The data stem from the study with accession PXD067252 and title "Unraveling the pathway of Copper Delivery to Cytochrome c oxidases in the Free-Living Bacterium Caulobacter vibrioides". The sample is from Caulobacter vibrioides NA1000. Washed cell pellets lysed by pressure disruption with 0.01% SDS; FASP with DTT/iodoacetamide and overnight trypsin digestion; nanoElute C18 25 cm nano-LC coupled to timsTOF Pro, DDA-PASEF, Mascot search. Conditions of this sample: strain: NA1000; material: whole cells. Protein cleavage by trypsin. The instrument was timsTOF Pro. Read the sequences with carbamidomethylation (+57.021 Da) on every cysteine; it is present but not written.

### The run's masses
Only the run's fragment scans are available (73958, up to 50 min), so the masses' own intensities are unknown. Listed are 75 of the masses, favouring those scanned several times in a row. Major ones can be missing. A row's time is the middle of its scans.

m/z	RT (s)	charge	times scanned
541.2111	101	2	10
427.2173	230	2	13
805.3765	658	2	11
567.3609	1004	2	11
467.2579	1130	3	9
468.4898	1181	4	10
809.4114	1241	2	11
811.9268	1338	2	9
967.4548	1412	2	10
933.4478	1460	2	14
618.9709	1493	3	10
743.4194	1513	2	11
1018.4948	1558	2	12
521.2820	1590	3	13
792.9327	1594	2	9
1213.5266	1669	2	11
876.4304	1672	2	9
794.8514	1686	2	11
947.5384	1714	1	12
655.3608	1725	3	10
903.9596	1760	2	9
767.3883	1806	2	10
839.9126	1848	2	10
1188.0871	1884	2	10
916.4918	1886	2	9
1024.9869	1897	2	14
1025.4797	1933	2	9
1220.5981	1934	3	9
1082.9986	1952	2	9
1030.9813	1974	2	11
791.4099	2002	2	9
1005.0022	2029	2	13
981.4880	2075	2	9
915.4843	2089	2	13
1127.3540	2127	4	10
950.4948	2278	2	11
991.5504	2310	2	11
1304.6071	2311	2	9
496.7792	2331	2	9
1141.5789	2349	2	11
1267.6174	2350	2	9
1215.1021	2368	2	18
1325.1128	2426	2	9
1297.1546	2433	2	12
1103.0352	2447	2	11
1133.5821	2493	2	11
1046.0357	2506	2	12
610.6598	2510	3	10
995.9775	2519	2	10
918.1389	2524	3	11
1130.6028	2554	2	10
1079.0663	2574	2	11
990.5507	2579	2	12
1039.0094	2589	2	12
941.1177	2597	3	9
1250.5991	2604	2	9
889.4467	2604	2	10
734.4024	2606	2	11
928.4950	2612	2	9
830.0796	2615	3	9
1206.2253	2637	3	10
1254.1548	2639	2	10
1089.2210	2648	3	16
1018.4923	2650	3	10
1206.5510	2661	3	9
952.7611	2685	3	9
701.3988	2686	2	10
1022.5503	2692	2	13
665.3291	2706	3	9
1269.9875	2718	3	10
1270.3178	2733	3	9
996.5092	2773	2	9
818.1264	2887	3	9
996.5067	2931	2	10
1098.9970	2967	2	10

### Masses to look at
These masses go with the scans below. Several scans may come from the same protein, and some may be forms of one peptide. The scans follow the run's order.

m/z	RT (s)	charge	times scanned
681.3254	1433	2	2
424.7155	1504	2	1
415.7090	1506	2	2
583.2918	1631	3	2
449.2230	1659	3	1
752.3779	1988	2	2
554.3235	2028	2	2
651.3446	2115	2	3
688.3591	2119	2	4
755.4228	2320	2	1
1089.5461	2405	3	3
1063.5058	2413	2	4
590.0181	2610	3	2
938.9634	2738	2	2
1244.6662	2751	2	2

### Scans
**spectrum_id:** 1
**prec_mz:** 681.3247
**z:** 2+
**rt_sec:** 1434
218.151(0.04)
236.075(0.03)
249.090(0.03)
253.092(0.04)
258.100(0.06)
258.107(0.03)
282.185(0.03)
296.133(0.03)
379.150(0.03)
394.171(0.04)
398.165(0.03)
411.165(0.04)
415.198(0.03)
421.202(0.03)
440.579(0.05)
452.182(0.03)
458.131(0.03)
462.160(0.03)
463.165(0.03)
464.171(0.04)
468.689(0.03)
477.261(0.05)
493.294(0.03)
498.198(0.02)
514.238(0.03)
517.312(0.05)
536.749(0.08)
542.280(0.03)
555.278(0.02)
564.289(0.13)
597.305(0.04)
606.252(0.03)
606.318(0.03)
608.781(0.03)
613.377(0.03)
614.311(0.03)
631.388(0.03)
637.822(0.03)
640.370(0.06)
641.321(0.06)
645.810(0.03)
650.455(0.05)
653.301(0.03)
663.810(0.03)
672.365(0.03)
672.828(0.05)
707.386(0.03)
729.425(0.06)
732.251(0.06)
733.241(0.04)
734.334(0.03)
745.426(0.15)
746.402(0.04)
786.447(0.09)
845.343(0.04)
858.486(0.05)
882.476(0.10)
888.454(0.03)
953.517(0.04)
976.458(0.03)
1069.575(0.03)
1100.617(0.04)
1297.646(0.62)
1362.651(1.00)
What it could be:
  SM(+15.99)SSAHDLLSAAR (0.99)
Source protein: histidine kinase (CCNA_03675, A0A0H3CCT3)
Matched peaks:
258.107 b3-CH4SO
462.160 b5-H2O
477.261 y9^2+
514.238 b10-H2O^2+
517.312 y5
555.278 y11-H2O^2+
564.289 y11^2+
613.377 y6-NH3
637.822 y12^2+
672.828 p-NH3^2+
732.251 b7
745.426 y7
845.343 b8
882.476 y8
953.517 y9

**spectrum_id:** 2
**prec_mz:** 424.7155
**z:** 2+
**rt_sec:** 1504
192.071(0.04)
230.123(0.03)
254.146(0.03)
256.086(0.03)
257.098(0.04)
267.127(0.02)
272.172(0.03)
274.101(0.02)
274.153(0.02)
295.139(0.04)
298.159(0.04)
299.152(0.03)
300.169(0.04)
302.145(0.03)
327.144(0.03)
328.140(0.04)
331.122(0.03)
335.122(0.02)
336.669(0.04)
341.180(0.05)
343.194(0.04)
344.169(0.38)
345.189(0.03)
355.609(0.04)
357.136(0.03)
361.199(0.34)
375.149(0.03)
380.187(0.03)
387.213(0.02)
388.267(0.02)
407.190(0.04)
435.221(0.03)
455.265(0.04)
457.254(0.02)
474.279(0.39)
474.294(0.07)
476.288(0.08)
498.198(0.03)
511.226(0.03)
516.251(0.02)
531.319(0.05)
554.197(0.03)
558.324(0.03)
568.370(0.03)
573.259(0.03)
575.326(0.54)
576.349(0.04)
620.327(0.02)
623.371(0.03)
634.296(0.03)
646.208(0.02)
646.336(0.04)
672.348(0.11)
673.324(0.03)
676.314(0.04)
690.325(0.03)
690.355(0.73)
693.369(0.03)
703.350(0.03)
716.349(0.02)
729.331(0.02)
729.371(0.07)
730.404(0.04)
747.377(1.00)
What it could be:
  TGDTIWR (0.99)
Source protein: Beta-barrel assembly machine (BAM) protein BamB (bamB, A0A0H3C8T6)
Matched peaks:
272.172 internal IW-CO
274.101 b3
300.169 internal IW
344.169 y2-NH3
357.136 b4-H2O
361.199 y2
375.149 b4
457.254 y3-NH3
474.279 y3
575.326 y4
672.348 y5-H2O
673.324 y5-NH3
690.355 y5
729.371 y6-H2O
747.377 y6

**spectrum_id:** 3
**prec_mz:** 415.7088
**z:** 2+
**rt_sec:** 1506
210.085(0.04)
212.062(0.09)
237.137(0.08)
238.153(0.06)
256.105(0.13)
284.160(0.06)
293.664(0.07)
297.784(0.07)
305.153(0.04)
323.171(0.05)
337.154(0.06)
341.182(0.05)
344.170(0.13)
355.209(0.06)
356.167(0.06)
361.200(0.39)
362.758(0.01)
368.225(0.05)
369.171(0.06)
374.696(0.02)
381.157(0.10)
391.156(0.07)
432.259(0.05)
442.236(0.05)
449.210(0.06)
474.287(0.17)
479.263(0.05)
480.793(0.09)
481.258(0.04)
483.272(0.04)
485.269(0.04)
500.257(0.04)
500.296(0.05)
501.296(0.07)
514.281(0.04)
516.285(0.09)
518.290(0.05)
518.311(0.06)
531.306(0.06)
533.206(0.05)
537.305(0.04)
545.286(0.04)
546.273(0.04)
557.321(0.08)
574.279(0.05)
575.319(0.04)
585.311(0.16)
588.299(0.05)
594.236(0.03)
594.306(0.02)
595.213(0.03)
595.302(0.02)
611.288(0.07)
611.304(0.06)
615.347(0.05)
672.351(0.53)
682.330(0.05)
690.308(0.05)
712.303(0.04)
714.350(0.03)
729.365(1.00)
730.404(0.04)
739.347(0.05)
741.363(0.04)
Compared with scan 2, this peptide measures about 18.01 Da lighter. Shared peaks include scan 2's y2 and y3. Moved by the same mass: scan 2's y4 to 557.321, y5 to 672.351, y6 to 729.365.
What it could be:
  TGDT(-18.01)IWR (0.85)
  anything else (0.15)
Source protein: Beta-barrel assembly machine (BAM) protein BamB (bamB, A0A0H3C8T6)
Matched peaks:
344.170 y2-NH3
361.200 y2
474.287 y3
557.321 y4
672.351 y5
729.365 y6

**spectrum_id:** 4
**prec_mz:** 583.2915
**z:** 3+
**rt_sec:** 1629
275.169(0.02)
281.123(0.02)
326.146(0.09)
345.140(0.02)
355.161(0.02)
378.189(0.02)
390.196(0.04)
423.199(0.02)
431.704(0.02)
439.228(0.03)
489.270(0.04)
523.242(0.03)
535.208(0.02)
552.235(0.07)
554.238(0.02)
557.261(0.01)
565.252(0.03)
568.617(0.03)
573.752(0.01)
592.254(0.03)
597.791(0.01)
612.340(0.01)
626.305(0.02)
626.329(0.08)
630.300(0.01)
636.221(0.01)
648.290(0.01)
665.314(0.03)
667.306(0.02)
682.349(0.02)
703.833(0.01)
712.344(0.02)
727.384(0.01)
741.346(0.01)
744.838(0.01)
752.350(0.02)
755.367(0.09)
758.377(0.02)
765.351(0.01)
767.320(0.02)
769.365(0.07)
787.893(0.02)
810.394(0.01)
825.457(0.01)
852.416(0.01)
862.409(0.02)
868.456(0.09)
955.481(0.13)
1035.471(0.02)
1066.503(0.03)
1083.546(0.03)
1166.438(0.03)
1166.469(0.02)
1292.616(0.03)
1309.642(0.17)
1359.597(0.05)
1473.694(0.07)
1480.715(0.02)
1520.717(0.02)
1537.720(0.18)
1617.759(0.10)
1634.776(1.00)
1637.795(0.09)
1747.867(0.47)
What it could be:
  LPGGNPEQSIEHVDAGK (0.99)
Source protein: Beta-barrel assembly machine (BAM) protein BamB (bamB, A0A0H3C8T6)
Matched peaks:
275.169 y3
326.146 internal PGGN
345.140 internal EQS
355.161 internal PEQ
378.189 y7^2+
390.196 y4
423.199 internal HVDA
439.228 b5
489.270 y5
597.791 y11-H2O^2+
626.329 y6
630.300 b12^2+
648.290 b7-NH3
665.314 b7
703.833 y13-NH3^2+
712.344 y13^2+
755.367 y7
769.365 y15^2+
862.409 b9-H2O
868.456 y8
955.481 y9
1066.503 y10-NH3
1083.546 y10
1292.616 y12-NH3
1309.642 y12
1473.694 b14
1480.715 y14
1520.717 y15-NH3
1537.720 y15
1617.759 y16-NH3
1634.776 y16
1747.867 p

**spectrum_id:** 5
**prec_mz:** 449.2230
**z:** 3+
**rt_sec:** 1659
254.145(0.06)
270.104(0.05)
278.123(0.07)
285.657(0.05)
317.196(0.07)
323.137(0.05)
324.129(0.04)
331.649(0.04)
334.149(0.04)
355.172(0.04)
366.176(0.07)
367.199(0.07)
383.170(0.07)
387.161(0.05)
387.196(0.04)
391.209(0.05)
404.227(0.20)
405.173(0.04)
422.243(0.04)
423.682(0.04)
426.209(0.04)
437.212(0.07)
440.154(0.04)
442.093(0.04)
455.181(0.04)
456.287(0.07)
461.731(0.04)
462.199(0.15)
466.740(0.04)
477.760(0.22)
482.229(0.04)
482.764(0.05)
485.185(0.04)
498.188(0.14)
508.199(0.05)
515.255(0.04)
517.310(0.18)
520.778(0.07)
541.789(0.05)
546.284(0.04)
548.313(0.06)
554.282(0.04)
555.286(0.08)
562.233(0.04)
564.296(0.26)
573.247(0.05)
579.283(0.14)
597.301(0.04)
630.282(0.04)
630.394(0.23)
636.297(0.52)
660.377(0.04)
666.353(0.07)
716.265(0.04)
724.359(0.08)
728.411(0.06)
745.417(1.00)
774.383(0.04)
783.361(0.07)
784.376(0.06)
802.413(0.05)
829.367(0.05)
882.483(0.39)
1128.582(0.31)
Compared with scan 1, this peptide measures about 15.99 Da lighter. Recurring here: scan 1's y5, y7, y8 and y11^2+. Shifted by that mass: scan 1's b7 to 716.265.
What it could be:
  SMSSAHDLLSAAR (0.99)
Source protein: histidine kinase (CCNA_03675, A0A0H3CCT3)
Matched peaks:
317.196 y3
324.129 internal AHD
366.176 internal HDL
383.170 internal SSAH
387.196 y4-NH3
404.227 y4
437.212 internal AHDL
517.310 y5
520.778 y10^2+
555.286 y11-H2O^2+
564.296 y11^2+
630.394 y6
716.265 b7
745.417 y7
882.483 y8
Probably mixed in: LFGPDGYK, 2+, precursor 448.73. Ions: y3 367.199, y4 482.229, y5 579.283, y6 636.297

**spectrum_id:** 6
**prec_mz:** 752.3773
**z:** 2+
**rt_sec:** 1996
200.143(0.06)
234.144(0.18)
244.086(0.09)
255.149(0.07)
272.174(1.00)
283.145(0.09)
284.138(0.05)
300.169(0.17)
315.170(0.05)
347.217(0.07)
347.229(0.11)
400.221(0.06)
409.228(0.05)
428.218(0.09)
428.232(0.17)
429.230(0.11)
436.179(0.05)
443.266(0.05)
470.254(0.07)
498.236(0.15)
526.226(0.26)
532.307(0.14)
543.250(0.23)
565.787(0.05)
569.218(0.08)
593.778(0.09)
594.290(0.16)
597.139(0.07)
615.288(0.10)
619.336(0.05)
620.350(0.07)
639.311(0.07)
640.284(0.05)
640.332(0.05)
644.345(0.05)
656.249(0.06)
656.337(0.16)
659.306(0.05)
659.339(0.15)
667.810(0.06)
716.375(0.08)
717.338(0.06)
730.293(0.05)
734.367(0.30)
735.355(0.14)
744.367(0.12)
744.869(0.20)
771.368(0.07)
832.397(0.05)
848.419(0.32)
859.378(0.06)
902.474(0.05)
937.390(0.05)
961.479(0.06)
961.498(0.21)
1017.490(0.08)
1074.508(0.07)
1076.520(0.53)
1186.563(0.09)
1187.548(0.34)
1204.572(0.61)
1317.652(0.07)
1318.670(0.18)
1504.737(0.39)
What it could be:
  WIQDLNDSANLSK (0.99)
Source protein: Beta-barrel assembly machine (BAM) protein BamB (bamB, A0A0H3C8T6)
Matched peaks:
234.144 y2
272.174 a2
300.169 b2
347.229 y3
428.232 b3
443.266 y4-H2O
526.226 b4-NH3
532.307 y5
543.250 b4
593.778 y11-H2O^2+
594.290 y11-NH3^2+
619.336 y6
639.311 b5-NH3
656.337 b5
659.339 y12^2+
717.338 y7-NH3
734.367 y7
848.419 y8
961.498 y9
1076.520 y10
1186.563 y11-H2O
1187.548 y11-NH3
1204.572 y11
1317.652 y12

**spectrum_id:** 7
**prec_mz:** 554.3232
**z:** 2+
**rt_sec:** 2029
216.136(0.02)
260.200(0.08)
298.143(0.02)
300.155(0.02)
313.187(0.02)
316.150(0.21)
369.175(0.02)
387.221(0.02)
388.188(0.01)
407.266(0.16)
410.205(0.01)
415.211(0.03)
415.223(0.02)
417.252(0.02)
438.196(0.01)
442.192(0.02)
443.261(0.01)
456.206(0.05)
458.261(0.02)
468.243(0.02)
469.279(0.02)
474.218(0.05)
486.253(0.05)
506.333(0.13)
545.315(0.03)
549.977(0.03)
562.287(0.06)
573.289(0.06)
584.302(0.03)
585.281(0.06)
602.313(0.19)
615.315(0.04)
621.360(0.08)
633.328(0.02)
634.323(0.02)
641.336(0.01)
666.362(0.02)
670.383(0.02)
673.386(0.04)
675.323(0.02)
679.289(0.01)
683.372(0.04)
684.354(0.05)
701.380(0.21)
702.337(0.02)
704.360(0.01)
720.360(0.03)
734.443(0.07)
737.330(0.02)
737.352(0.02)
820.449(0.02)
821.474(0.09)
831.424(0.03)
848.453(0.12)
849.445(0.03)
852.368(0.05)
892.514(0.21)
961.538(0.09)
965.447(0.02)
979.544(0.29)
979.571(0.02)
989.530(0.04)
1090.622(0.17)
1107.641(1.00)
What it could be:
  KSASLDVFLK (0.99)
Source protein: histidine kinase (CCNA_03675, A0A0H3CCT3)
Matched peaks:
216.136 b2
260.200 y2
316.150 internal SLD
407.266 y3
469.279 b5-H2O
506.333 y4
545.315 p-H2O^2+
584.302 b6-H2O
585.281 b6-NH3
602.313 b6
621.360 y5
673.386 a7
683.372 b7-H2O
684.354 b7-NH3
701.380 b7
734.443 y6
821.474 y7
831.424 b8-NH3
848.453 b8
892.514 y8
961.538 b9
979.544 y9
1107.641 p

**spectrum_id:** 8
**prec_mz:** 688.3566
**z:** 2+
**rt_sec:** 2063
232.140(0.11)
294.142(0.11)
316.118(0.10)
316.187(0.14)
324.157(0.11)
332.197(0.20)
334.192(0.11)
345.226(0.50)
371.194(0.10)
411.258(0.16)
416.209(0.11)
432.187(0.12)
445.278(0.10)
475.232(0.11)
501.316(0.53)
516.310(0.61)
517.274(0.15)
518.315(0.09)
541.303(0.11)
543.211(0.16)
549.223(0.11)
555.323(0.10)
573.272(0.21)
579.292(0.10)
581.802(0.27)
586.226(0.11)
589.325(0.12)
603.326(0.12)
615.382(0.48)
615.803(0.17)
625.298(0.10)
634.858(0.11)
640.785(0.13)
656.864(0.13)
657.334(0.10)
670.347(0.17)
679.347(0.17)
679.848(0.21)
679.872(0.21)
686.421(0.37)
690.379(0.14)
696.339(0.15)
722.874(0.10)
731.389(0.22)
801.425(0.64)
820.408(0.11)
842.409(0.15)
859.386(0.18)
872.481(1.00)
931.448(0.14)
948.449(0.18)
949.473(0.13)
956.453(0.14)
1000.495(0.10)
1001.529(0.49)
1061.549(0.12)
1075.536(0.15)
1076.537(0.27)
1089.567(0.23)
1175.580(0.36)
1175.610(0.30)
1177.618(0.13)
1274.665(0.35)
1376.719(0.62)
What it could be:
  TVSSEGEAVALNAK (0.99)
Source protein: Beta-barrel assembly machine (BAM) protein BamB (bamB, A0A0H3C8T6)
Matched peaks:
332.197 y3
371.194 internal EAVA
445.278 y4
516.310 y5
579.292 y12-H2O^2+
615.382 y6
679.347 p-H2O^2+
679.848 p-NH3^2+
686.421 y7
872.481 y9
931.448 b10
1001.529 y10
1175.580 y12
1274.665 y13

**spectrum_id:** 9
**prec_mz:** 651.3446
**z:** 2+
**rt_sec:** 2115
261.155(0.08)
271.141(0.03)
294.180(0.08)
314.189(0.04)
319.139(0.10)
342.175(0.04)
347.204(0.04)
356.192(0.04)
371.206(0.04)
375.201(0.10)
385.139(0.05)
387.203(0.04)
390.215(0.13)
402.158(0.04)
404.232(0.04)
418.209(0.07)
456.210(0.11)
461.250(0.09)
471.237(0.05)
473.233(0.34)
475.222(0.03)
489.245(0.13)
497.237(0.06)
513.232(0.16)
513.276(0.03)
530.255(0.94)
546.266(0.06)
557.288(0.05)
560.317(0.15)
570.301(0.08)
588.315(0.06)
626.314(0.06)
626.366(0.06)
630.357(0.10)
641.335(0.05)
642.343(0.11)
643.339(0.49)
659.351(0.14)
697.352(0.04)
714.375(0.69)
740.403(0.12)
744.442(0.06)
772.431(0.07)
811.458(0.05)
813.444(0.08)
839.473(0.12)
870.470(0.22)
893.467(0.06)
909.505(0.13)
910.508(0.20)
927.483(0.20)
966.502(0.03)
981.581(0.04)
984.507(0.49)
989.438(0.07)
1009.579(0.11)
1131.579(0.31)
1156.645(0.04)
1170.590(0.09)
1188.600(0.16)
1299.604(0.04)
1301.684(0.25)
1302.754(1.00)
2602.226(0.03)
What it could be:
  LGFGGGVALGPDNK (0.99)
Source protein: Beta-barrel assembly machine (BAM) protein BamB (bamB, A0A0H3C8T6)
Matched peaks:
261.155 y2
271.141 internal GGGV
319.139 internal GFGG
347.204 a4
375.201 b4
456.210 y4-NH3
461.250 a6
471.237 b6-H2O
473.233 y4
489.245 b6
513.232 y5-NH3
530.255 y5
557.288 y12-H2O^2+
560.317 a7
570.301 b7-H2O
588.315 b7
626.314 y6-NH3
641.335 b8-H2O
642.343 p-H2O^2+
643.339 y6
659.351 b8
697.352 y7-NH3
714.375 y7
744.442 a9
772.431 b9
813.444 y8
870.470 y9
927.483 y10
966.502 y11-H2O
984.507 y11
1131.579 y12
1170.590 y13-H2O
1188.600 y13
1301.684 p
Probably mixed in: LRADGLNVAVFK, 2+, precursor 651.88. Ions: y2 294.180, b5 513.276, b7 740.403, b8 839.473, b9 910.508, b10 1009.579, b11 1156.645

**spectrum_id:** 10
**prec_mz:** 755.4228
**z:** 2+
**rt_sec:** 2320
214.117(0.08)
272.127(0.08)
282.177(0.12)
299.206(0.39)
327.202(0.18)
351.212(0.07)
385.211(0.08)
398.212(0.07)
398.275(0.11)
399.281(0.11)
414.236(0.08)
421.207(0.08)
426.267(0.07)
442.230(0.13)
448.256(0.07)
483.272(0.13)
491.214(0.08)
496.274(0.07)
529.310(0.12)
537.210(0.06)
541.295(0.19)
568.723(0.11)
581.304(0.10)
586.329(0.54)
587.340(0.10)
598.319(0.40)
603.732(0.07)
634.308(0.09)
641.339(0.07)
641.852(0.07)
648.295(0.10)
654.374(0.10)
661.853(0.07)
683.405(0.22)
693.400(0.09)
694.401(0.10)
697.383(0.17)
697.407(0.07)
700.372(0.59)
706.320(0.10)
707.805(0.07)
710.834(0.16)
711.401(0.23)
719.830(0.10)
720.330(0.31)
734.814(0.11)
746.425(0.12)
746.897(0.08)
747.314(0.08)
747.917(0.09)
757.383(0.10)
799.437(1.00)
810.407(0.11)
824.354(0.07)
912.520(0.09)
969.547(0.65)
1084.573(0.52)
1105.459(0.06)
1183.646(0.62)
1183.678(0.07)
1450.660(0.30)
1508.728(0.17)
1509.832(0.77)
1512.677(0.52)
What it could be:
  GLGVVDGIVNGPGLSR (0.99)
Source protein: histidine kinase (CCNA_03675, A0A0H3CCT3)
Matched peaks:
214.117 internal VN
299.206 a4
327.202 b4
398.275 a5
426.267 b5
448.256 y9-NH3^2+
529.310 y5
541.295 b6
586.329 y6
598.319 b7
641.852 y13^2+
661.853 y14-NH3^2+
683.405 a8
693.400 b8-H2O
700.372 y7
711.401 b8
746.425 p-H2O^2+
746.897 p-NH3^2+
799.437 y8
912.520 y9
969.547 y10
1084.573 y11
1183.646 y12
1509.832 p

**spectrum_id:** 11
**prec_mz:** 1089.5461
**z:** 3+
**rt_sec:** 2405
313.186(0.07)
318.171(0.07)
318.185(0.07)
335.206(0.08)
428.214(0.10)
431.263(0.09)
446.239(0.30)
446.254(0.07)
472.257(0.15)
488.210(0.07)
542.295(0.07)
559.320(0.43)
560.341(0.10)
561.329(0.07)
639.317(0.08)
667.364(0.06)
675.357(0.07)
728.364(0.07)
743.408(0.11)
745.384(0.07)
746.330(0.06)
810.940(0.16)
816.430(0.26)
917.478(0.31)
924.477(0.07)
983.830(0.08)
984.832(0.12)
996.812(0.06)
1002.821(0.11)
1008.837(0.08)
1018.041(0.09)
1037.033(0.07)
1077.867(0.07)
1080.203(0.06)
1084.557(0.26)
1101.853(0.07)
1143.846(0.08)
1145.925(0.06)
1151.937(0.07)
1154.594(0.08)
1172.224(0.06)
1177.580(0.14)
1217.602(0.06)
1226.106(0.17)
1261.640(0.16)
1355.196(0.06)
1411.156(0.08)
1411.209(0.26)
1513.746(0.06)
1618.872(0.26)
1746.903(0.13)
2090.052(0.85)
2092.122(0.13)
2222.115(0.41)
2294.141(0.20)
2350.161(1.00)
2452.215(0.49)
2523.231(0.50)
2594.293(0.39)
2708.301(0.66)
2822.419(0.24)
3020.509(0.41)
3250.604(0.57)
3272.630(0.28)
What it could be:
  FVAQIDAATGAMGWTQPTSTPIHAAPTVVDGR (0.90)
Source protein: Beta-barrel assembly machine (BAM) protein BamB (bamB, A0A0H3C8T6)
Matched peaks:
313.186 internal AQI
318.185 b3
428.214 internal AQID
446.239 b4
542.295 b5-NH3
559.320 b5
667.364 y13^2+
728.364 b7-NH3
743.408 y7
745.384 b7
816.430 b8
917.478 b9
924.477 y18^2+
983.830 y29^3+
1037.033 y20-H2O^2+
1217.602 y24-NH3^2+
1226.106 y24^2+
1261.640 y25^2+
1411.209 b28^2+
1618.872 y16
1746.903 y17
2222.115 y21
2350.161 y23
2708.301 y27
3020.509 y30

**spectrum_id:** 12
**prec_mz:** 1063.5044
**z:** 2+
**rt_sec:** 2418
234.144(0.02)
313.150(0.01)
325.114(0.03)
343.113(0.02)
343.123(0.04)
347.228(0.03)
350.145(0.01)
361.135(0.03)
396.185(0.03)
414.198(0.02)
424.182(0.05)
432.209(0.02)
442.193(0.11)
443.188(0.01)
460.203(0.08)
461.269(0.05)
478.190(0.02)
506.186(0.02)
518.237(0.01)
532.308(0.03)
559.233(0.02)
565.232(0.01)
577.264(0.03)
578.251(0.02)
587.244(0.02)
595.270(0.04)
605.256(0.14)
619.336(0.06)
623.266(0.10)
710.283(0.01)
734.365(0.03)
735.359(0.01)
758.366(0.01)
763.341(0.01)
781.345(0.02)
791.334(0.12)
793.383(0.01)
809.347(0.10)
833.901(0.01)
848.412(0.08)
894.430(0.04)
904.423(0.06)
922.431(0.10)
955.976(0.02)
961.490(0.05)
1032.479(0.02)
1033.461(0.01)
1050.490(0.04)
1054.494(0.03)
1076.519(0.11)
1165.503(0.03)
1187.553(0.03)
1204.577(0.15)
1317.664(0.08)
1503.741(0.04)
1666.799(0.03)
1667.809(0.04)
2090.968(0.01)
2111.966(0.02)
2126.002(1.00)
Compared with scan 6, this peptide measures about 622.25 Da heavier. Shared peaks include scan 6's y5, y6, y7, y8, y9, y10, y11 and y12. Shifted by that mass: that scan's b2 to 922.431 (b8 here), b3 to 1050.490 (b9 here), b4 to 1165.503 (b10 here).
What it could be:
  ESGSVYWIQDLNDSANLSK (0.99)
Source protein: Beta-barrel assembly machine (BAM) protein BamB (bamB, A0A0H3C8T6)
Matched peaks:
234.144 y2
343.123 b4-H2O
347.228 y3
361.135 b4
432.209 a5
442.193 b5-H2O
460.203 b5
461.269 y4
532.308 y5
595.270 a6
605.256 b6-H2O
619.336 y6
623.266 b6
734.365 y7
781.345 a7
791.334 b7-H2O
809.347 b7
833.901 y14^2+
848.412 y8
894.430 a8
904.423 b8-H2O
922.431 b8
961.490 y9
1032.479 b9-H2O
1033.461 b9-NH3
1050.490 b9
1054.494 p-H2O^2+
1076.519 y10
1165.503 b10
1187.553 y11-NH3
1204.577 y11
1317.664 y12
1503.741 y13
1666.799 y14
1667.809 y14 isotope
2126.002 p

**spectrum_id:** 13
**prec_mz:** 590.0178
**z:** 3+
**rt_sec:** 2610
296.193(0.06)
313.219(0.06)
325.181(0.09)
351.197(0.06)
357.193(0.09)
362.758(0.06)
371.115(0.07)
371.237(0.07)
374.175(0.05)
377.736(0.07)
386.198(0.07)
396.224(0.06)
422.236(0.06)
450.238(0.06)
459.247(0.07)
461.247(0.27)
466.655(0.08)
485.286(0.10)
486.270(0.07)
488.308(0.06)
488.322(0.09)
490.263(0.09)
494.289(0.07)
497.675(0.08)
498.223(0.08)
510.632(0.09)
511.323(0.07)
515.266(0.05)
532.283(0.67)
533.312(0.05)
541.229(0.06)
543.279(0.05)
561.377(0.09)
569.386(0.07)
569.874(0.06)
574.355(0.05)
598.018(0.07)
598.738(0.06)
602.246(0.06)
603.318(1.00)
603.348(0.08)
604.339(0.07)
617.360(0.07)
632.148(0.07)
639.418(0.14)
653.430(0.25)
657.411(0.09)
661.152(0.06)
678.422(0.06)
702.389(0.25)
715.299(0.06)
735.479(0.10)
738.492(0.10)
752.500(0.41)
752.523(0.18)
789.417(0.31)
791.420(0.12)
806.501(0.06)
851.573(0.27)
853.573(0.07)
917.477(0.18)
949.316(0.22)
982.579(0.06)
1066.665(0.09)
What it could be:
  IKNLLAVVQSVAAQSAR (0.99)
Source protein: histidine kinase (CCNA_03675, A0A0H3CCT3)
Matched peaks:
450.238 y9-H2O^2+
459.247 y9^2+
461.247 y4
532.283 y5
574.355 b11-H2O^2+
603.318 y6
653.430 b6
702.389 y7
735.479 b7-NH3
752.500 b7
789.417 y8
851.573 b8
917.477 y9
1066.665 b10

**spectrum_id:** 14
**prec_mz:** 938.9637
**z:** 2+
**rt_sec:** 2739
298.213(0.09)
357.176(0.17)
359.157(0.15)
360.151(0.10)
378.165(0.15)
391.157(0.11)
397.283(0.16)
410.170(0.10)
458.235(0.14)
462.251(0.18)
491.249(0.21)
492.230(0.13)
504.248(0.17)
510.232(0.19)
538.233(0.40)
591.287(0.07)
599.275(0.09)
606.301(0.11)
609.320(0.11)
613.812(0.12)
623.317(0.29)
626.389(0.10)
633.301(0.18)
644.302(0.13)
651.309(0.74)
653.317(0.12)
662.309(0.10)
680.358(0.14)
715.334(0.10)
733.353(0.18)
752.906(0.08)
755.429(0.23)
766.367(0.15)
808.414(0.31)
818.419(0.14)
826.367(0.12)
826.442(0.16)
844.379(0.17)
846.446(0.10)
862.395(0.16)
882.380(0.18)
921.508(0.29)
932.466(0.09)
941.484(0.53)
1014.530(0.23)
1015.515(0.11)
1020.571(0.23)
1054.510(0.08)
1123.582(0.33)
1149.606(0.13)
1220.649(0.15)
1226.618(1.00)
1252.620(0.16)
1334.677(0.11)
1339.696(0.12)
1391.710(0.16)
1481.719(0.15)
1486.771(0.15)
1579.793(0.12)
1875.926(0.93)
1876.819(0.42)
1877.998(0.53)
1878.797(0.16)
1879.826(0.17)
What it could be:
  GADFFLPDPVVQTEWR (0.90)
Source protein: Beta-barrel assembly machine (BAM) protein BamB (bamB, A0A0H3C8T6)
Matched peaks:
359.157 internal QTE
391.157 b4
410.170 internal DFF
510.232 a5
538.233 b5
591.287 y4
613.812 y10^2+
623.317 a6
633.301 b6-H2O
651.309 b6
808.414 y13-H2O^2+
818.419 y6
1014.530 y8
1226.618 y10
1339.696 y11
1486.771 y12

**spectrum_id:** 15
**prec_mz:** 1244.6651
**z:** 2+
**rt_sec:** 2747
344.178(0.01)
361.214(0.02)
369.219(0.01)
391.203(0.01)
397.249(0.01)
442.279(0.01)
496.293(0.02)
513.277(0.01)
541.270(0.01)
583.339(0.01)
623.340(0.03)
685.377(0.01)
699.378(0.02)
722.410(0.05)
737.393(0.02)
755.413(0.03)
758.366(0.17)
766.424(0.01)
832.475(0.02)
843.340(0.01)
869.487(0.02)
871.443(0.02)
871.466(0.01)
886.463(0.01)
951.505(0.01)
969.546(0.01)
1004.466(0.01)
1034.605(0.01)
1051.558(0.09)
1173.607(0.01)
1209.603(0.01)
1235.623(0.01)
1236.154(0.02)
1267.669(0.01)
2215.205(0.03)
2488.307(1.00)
What it could be:
  WSLPVTAITTPWAAGDVVYVVDK (0.90)
Source protein: Beta-barrel assembly machine (BAM) protein BamB (bamB, A0A0H3C8T6)
Matched peaks:
344.178 y3-NH3
361.214 y3
623.340 y5
722.410 y6
737.393 b7-H2O
755.413 b7
969.546 b9
1051.558 y20^2+
1236.154 p-NH3^2+
2215.205 y21
2488.307 p

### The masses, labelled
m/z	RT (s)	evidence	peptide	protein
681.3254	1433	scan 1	SM(+15.99)SSAHDLLSAAR	histidine kinase (A0A0H3CCT3)
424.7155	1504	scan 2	TGDTIWR	bamB
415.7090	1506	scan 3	TGDT(-18.01)IWR	bamB
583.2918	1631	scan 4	LPGGNPEQSIEHVDAGK	bamB
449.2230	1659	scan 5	SMSSAHDLLSAAR	histidine kinase (A0A0H3CCT3)
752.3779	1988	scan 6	WIQDLNDSANLSK	bamB
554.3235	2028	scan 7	KSASLDVFLK	histidine kinase (A0A0H3CCT3)
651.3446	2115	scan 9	LGFGGGVALGPDNK	bamB
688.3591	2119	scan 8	TVSSEGEAVALNAK	bamB
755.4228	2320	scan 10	GLGVVDGIVNGPGLSR	histidine kinase (A0A0H3CCT3)
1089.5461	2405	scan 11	FVAQIDAATGAMGWTQPTSTPIHAAPTVVDGR	bamB
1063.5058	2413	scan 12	ESGSVYWIQDLNDSANLSK	bamB
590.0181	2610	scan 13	IKNLLAVVQSVAAQSAR	histidine kinase (A0A0H3CCT3)
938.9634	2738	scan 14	GADFFLPDPVVQTEWR	bamB
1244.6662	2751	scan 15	WSLPVTAITTPWAAGDVVYVVDK	bamB

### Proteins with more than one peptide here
- Scans 1, 5, 7, 10 and 13: 4 peptides of histidine kinase (CCNA_03675, A0A0H3CCT3). These scans cover residues 22-37, 287-313 and 321-333 of its 612 residues.
- Scans 2, 3, 4, 6, 8, 9, 11, 12, 14 and 15: 9 peptides of Beta-barrel assembly machine (BAM) protein BamB (bamB, A0A0H3C8T6). These scans cover residues 68-100, 147-153, 179-192, 201-232, 350-372, 382-400 and 425-438 of its 476 residues.